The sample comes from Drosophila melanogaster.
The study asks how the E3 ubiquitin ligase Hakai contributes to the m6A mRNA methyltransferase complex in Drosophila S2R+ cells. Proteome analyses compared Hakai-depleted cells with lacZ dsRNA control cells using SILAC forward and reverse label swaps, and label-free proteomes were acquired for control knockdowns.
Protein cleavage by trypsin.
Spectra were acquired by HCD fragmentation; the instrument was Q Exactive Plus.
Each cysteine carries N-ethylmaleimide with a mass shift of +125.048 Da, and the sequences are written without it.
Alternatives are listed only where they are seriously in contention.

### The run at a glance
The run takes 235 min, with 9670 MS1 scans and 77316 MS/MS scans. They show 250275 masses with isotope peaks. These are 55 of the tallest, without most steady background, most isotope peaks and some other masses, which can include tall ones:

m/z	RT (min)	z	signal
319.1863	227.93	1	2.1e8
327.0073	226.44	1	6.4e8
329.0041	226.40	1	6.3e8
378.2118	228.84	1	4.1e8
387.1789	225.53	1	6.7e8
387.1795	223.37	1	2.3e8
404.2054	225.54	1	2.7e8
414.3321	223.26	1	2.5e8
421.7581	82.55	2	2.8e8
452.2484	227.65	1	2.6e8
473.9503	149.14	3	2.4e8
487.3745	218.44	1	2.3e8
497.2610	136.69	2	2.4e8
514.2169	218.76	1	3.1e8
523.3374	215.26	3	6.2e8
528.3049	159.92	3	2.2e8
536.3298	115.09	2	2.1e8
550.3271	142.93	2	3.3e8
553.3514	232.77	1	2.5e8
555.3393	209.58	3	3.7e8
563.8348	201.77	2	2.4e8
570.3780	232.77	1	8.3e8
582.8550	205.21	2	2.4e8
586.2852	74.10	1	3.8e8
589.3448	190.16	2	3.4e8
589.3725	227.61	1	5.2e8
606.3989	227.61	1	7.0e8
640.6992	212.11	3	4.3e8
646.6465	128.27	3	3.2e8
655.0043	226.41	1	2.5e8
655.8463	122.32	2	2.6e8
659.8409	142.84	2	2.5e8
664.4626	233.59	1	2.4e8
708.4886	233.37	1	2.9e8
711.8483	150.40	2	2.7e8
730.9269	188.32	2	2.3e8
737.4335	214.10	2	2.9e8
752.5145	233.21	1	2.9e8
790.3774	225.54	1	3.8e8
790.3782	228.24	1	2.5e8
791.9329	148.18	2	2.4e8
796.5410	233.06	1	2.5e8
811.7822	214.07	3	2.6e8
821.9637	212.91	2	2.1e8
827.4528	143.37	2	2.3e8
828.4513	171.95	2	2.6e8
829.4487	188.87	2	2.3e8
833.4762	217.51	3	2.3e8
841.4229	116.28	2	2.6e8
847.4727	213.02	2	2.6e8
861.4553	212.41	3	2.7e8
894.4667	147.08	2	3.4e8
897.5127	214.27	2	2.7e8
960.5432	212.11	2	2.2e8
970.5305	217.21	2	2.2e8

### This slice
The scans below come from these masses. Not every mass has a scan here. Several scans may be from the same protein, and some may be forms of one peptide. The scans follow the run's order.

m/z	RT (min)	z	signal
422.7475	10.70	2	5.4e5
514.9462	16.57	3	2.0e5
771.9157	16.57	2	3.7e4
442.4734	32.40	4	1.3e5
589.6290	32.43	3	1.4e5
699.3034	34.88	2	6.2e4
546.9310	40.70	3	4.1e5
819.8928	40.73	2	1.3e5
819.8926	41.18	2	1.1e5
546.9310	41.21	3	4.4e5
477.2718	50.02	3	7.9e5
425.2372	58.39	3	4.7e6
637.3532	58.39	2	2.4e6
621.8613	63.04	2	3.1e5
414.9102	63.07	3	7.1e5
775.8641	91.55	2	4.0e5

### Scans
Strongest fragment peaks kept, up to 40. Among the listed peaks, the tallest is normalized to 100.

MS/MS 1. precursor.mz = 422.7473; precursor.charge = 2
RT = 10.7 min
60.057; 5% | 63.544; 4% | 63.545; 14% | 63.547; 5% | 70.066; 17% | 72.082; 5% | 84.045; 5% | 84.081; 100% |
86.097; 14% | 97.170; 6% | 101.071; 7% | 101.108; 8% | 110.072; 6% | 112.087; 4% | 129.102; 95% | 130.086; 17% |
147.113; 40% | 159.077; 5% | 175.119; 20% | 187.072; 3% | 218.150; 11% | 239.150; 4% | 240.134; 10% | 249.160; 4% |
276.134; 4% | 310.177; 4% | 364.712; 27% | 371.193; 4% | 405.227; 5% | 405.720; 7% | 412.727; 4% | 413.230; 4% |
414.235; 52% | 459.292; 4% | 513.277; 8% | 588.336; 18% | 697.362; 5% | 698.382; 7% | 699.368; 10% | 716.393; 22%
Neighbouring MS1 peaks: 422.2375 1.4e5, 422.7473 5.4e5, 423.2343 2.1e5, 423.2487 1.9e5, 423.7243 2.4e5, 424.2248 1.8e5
Top hit: KQELQAK
Probability: 99%
Not ruled out: none found
Source protein: Dynein heavy chain, cytoplasmic (Dhc64C, P37276)
Annotation: E-H2O immonium 84.045 | K-NH3 immonium 84.081 | L/I immonium 86.097 | Q immonium 101.071 | a1 101.108 | y1-H2O 129.102 | y1-NH3 130.086 | y1 147.113 | y2 218.150 | b2-H2O 239.150 | b2-NH3 240.134 | int QEL 371.193 | precursor-NH3++ 414.235 | y4 459.292 | y5 588.336 | b6 698.382 | y6-NH3 699.368 | y6 716.393

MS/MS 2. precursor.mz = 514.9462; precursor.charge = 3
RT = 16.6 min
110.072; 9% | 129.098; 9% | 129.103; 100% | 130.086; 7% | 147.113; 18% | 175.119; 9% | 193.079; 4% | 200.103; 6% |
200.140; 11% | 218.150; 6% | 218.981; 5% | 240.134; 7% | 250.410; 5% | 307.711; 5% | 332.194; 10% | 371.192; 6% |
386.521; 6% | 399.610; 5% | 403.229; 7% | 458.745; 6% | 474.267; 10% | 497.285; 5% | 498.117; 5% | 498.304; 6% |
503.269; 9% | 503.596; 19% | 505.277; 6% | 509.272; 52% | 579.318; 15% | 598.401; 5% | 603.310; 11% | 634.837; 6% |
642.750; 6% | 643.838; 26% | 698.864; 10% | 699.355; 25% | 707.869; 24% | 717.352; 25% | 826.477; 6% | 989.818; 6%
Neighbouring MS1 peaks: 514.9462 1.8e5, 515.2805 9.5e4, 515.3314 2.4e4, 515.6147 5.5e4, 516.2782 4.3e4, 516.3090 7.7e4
Top hit: KQELQAKNEAANAK
Probability: 99%
Not ruled out: none found
Source protein: Dynein heavy chain, cytoplasmic (Dhc64C, P37276)
Annotation: y1-H2O 129.103 | y1-NH3 130.086 | y1 147.113 | int QA 200.103 | y2-H2O 200.140 | y2 218.150 | b2-NH3 240.134 | y3 332.194 | int QEL 371.192 | y4 403.229 | y9++ 458.745 | y5 474.267 | precursor-NH3+++ 509.272 | y11++ 579.318 | y6 603.310 | y12-H2O++ 634.837 | y12++ 643.838 | b13++ 698.864 | y13++ 707.869 | y7 717.352 | b7 826.477

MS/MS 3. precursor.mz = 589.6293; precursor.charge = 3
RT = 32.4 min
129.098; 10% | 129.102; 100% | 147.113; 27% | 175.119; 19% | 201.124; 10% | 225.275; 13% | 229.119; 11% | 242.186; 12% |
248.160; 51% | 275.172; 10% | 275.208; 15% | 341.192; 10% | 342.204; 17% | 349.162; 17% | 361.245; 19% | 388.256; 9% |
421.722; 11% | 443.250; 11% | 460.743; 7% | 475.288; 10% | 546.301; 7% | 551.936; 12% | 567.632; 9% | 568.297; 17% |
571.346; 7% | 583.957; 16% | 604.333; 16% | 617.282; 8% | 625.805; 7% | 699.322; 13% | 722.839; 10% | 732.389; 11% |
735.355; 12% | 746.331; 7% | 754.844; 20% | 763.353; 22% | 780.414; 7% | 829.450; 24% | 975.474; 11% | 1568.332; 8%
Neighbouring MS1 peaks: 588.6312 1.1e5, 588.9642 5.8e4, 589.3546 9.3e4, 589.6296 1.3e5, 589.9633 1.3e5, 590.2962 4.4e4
Top hit: LKQM(ox)FQDQQEAEKK
Probability: 99%
Not ruled out: none found
Source protein: Dynein heavy chain, cytoplasmic (Dhc64C, P37276)
Annotation: y1-H2O 129.102 | y1 147.113 | b2 242.186 | y2 275.208 | y7-H2O++ 421.722 | y4 475.288 | y13+++ 551.936 | precursor-CH4SO+++ 568.297 | precursor-NH3+++ 583.957 | y5 604.333 | y10++ 625.805 | y11++ 699.322 | y6 732.389 | y12-NH3++ 754.844 | y12++ 763.353 | y8 975.474

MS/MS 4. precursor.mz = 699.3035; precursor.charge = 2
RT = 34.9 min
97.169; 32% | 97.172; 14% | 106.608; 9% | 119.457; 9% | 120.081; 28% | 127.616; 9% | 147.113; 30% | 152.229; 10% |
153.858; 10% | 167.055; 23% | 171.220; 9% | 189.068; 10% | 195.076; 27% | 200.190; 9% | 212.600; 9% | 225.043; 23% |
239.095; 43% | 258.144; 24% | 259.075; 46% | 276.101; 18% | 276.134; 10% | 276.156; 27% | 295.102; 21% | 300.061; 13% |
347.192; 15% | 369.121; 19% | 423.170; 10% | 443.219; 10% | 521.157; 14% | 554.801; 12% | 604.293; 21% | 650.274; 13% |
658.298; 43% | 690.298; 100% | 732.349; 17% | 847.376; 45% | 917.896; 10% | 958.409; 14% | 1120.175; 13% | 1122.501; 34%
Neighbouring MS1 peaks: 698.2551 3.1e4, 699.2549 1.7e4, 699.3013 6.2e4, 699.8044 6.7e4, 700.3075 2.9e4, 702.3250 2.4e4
Top hit: QM(ox)FQDQQEAEK
Probability: 99%
Not ruled out: none found
Source protein: Dynein heavy chain, cytoplasmic (Dhc64C, P37276)
Annotation: F immonium 120.081 | y1 147.113 | y2-H2O 258.144 | b2-NH3 259.075 | b2 276.101 | int FQ 276.134 | y2 276.156 | y3 347.192 | b3 423.170 | y5 604.293 | precursor-H2O++ 690.298 | y6 732.349 | y7 847.376 | y8-NH3 958.409 | y9 1122.501

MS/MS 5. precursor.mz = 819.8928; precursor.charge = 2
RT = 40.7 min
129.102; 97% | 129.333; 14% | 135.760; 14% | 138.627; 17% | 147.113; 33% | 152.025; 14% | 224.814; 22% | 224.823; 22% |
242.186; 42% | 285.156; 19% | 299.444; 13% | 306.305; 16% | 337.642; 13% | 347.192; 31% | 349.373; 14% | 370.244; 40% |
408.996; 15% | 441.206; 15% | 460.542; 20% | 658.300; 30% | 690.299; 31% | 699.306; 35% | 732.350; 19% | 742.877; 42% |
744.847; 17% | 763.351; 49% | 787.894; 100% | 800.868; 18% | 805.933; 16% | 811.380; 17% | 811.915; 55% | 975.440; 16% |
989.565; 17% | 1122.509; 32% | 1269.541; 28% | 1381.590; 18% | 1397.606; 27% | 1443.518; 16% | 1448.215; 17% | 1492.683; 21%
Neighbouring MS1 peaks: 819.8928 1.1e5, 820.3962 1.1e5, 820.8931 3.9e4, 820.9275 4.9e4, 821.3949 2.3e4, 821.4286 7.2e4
Relative to scan 3, the neutral mass is about 128.10 Da lighter. Shared peaks include that scan's b2 and y1. Moved by the same mass, divided by the ion's charge: that scan's y4 to 347.192 (y3 here), y12++ to 699.306 (y11++ here).
Top hit: LKQM(ox)FQDQQEAEK
Probability: 99%
Not ruled out: none found
Source protein: Dynein heavy chain, cytoplasmic (Dhc64C, P37276)
Annotation: y1-H2O 129.102 | y1 147.113 | b2 242.186 | y3 347.192 | b3 370.244 | y11-H2O++ 690.299 | y11++ 699.306 | y6 732.350 | y12++ 763.351 | precursor-CH4SO++ 787.894 | precursor-NH3++ 811.380 | y8 975.440 | y9 1122.509 | y10 1269.541 | y11 1397.606 | b12 1492.683

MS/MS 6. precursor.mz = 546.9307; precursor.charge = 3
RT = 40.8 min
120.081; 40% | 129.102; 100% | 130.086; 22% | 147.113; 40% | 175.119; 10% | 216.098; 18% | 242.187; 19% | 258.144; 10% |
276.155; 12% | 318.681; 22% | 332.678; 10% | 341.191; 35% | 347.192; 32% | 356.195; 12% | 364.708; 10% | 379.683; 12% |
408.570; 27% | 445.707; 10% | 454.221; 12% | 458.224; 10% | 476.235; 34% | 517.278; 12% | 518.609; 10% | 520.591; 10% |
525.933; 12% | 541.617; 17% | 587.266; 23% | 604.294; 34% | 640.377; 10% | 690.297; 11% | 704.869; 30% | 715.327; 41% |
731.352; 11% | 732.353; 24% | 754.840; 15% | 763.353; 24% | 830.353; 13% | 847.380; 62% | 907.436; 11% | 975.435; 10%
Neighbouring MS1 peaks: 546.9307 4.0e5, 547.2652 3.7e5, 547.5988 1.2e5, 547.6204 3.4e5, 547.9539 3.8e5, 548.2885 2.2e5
The same neutral mass as scan 5, at another charge and at about the same time. The peaks in common include scan 5's b2, y1, y3, y6, y8 and y12++.
Top hit: LKQM(ox)FQDQQEAEK
Probability: 99%
Not ruled out: none found
Source protein: Dynein heavy chain, cytoplasmic (Dhc64C, P37276)
Annotation: F immonium 120.081 | y1-H2O 129.102 | y1-NH3 130.086 | y1 147.113 | b2 242.187 | y2-H2O 258.144 | y2 276.155 | b5++ 332.678 | y3 347.192 | b7-NH3++ 445.707 | b7++ 454.221 | y4-H2O 458.224 | y4 476.235 | b4 517.278 | y5-NH3 587.266 | y5 604.294 | y11-H2O++ 690.297 | y6-NH3 715.327 | y12-CH4SO++ 731.352 | y6 732.353 | y12-NH3++ 754.840 | y12++ 763.353 | y7-NH3 830.353 | y7 847.380 | b7 907.436 | y8 975.435

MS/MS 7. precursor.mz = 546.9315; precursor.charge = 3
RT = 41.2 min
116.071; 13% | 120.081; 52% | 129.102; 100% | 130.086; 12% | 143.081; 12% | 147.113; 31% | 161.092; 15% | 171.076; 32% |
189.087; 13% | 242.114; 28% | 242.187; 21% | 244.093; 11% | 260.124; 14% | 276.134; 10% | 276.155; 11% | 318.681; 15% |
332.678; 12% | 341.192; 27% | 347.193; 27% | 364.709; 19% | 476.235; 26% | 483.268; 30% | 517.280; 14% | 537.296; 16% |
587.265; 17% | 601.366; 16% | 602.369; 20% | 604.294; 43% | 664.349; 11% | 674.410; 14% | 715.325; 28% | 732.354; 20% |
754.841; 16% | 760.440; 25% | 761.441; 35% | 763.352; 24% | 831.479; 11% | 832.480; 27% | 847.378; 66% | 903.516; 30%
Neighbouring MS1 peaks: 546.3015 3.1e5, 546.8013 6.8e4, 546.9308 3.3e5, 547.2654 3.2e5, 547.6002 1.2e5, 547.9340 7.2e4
Same neutral mass as scan 5, at another charge and at about the same time. The peaks in common include scan 5's b2, y1, y3, y6 and y12++.
Top hit: LKQM(ox)FQDQQEAEK
Probability: 99%
Not ruled out: none found
Source protein: Dynein heavy chain, cytoplasmic (Dhc64C, P37276)
Annotation: F immonium 120.081 | y1-H2O 129.102 | y1-NH3 130.086 | y1 147.113 | b2 242.187 | int QD 244.093 | int FQ 276.134 | y2 276.155 | b5++ 332.678 | y3 347.193 | y4 476.235 | b4 517.280 | y5-NH3 587.265 | y5 604.294 | b5 664.349 | y6-NH3 715.325 | y6 732.354 | y12-NH3++ 754.841 | y12++ 763.352 | y7 847.378

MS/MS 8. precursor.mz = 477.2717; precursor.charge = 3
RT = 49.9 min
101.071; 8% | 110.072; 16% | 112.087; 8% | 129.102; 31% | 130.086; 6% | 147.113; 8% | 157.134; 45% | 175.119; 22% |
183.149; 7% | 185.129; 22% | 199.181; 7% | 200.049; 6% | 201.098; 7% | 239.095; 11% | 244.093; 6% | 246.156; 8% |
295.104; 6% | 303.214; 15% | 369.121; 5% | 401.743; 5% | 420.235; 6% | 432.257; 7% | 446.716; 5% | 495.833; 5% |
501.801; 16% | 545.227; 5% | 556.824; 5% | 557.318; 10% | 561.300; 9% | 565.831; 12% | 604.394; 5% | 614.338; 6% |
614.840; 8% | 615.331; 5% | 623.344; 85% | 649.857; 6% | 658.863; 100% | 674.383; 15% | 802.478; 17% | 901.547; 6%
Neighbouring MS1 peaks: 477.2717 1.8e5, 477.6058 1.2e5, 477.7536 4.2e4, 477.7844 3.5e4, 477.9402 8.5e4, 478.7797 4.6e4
Top hit: LADQTVKIEEKR
Probability: 99%
Not ruled out: none found
Source protein: Dynein heavy chain, cytoplasmic (Dhc64C, P37276)
Annotation: Q immonium 101.071 | R-NH3 immonium 112.087 | a2 157.134 | y1 175.119 | b2 185.129 | int DQ 244.093 | y2 303.214 | y6++ 401.743 | y3 432.257 | y8++ 501.801 | y9-H2O++ 556.824 | y9-NH3++ 557.318 | y4 561.300 | y9++ 565.831 | y10-H2O++ 614.338 | y10-H2O++ isotope 614.840 | y10++ 623.344 | y11-H2O++ 649.857 | y11++ 658.863 | y5 674.383 | y6 802.478 | y7 901.547

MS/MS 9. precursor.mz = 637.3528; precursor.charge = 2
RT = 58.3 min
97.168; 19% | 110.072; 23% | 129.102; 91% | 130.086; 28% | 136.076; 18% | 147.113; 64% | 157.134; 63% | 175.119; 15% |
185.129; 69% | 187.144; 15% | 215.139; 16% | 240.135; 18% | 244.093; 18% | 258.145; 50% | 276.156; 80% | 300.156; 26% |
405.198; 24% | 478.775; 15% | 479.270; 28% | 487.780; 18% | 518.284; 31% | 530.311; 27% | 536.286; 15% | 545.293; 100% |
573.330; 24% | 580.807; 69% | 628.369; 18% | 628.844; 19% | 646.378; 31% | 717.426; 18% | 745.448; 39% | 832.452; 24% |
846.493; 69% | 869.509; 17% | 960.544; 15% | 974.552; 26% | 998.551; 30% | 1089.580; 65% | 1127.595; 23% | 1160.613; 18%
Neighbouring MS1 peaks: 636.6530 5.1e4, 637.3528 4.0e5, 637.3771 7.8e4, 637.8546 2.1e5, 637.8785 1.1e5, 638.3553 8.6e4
Relative to scan 8, the neutral mass is about 156.10 Da lighter. Shared peaks include that scan's b2. Moved by the same mass: scan 8's y2 to 147.113 (y1 here), y3 to 276.156 (y2 here), y4 to 405.198 (y3 here), y5 to 518.284 (y4 here), y6 to 646.378 (y5 here).
Top hit: LADQTVKIEEK
Probability: 99%
Not ruled out: none found
Source protein: Dynein heavy chain, cytoplasmic (Dhc64C, P37276)
Annotation: y1-H2O 129.102 | y1-NH3 130.086 | y1 147.113 | a2 157.134 | b2 185.129 | int DQ 244.093 | y2-H2O 258.145 | y2 276.156 | b3 300.156 | y3 405.198 | y8-H2O++ 478.775 | y8-NH3++ 479.270 | y8++ 487.780 | y4 518.284 | y9-H2O++ 536.286 | y9++ 545.293 | y10++ 580.807 | y5-H2O 628.369 | precursor-NH3++ 628.844 | y5 646.378 | y6 745.448 | y7 846.493 | b8 869.509 | y8 974.552 | b9 998.551 | y9 1089.580 | b10 1127.595 | y10 1160.613

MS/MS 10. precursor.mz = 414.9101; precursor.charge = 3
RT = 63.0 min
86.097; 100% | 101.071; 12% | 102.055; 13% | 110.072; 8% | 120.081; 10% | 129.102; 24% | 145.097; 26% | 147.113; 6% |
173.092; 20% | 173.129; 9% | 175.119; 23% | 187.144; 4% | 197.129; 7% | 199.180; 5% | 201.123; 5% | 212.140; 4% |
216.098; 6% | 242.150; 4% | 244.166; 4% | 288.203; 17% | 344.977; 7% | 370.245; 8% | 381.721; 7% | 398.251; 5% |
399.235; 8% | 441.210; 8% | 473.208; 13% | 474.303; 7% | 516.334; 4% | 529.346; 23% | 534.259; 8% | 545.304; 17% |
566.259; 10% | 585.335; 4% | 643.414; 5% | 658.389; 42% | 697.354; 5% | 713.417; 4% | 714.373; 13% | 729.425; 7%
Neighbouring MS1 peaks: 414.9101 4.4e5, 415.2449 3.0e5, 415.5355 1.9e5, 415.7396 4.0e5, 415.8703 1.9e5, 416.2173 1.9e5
Top hit: KIQSQEIQIR
Probability: 99%
Not ruled out: none found
Source protein: Dynein heavy chain, cytoplasmic (Dhc64C, P37276)
Annotation: L/I immonium 86.097 | Q immonium 101.071 | E immonium 102.055 | y1 175.119 | int QS 216.098 | int IQ 242.150 | y2 288.203 | b3 370.245 | y3-H2O 398.251 | y3-NH3 399.235 | y4 529.346 | b5 585.335 | y5 658.389 | b6-NH3 697.354 | b6 714.373

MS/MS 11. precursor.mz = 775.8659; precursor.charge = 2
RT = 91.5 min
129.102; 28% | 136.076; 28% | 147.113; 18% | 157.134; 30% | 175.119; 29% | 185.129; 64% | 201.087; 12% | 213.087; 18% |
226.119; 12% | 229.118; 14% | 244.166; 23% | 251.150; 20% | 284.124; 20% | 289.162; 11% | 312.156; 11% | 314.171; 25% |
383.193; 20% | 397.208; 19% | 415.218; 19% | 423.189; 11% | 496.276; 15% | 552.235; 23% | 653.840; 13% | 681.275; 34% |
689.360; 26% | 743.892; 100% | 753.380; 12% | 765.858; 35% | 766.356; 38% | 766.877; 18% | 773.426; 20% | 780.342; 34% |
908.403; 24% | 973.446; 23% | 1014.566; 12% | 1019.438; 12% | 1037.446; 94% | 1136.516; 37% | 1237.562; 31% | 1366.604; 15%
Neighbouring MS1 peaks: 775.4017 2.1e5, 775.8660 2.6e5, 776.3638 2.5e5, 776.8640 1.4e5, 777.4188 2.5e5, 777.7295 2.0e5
Top hit: IAETVEQVEEM(ox)Q(deam)K
Probability: 99%
Not ruled out: none found
Source protein: Dynein heavy chain, cytoplasmic (Dhc64C, P37276)
Annotation: y1-H2O 129.102 | y1 147.113 | a2 157.134 | b2 185.129 | int AE 201.087 | int VE 229.118 | b3 314.171 | b4-H2O 397.208 | b4 415.218 | y3 423.189 | b5-H2O 496.276 | y4 552.235 | y5 681.275 | b7-H2O 753.380 | y6 780.342 | y7 908.403 | y8-CH4SO 973.446 | y8-H2O 1019.438 | y8 1037.446 | y9 1136.516 | y10 1237.562 | y11 1366.604

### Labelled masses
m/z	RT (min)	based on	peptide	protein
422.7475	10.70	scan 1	KQELQAK	Dhc64C
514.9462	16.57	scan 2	KQELQAKNEAANAK	Dhc64C
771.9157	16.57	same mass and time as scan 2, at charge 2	KQELQAKNEAANAK	Dhc64C
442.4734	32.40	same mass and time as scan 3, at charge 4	LKQM(ox)FQDQQEAEKK	Dhc64C
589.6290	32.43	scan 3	LKQM(ox)FQDQQEAEKK	Dhc64C
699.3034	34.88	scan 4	QM(ox)FQDQQEAEK	Dhc64C
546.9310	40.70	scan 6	LKQM(ox)FQDQQEAEK	Dhc64C
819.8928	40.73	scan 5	LKQM(ox)FQDQQEAEK	Dhc64C
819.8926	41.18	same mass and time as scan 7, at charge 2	LKQM(ox)FQDQQEAEK	Dhc64C
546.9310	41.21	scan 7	LKQM(ox)FQDQQEAEK	Dhc64C
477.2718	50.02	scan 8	LADQTVKIEEKR	Dhc64C
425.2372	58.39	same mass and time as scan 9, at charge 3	LADQTVKIEEK	Dhc64C
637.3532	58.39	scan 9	LADQTVKIEEK	Dhc64C
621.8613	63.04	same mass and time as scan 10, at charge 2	KIQSQEIQIR	Dhc64C
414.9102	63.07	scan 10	KIQSQEIQIR	Dhc64C
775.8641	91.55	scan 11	IAETVEQVEEM(ox)Q(deam)K	Dhc64C

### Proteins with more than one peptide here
- Scans 1, 2, 3, 4, 5, 6, 7, 8, 9, 10 and 11: 9 peptides of Dynein heavy chain, cytoplasmic (Dhc64C, P37276). These scans cover residues 3193-3205 and 3211-3260 of its 4639 residues.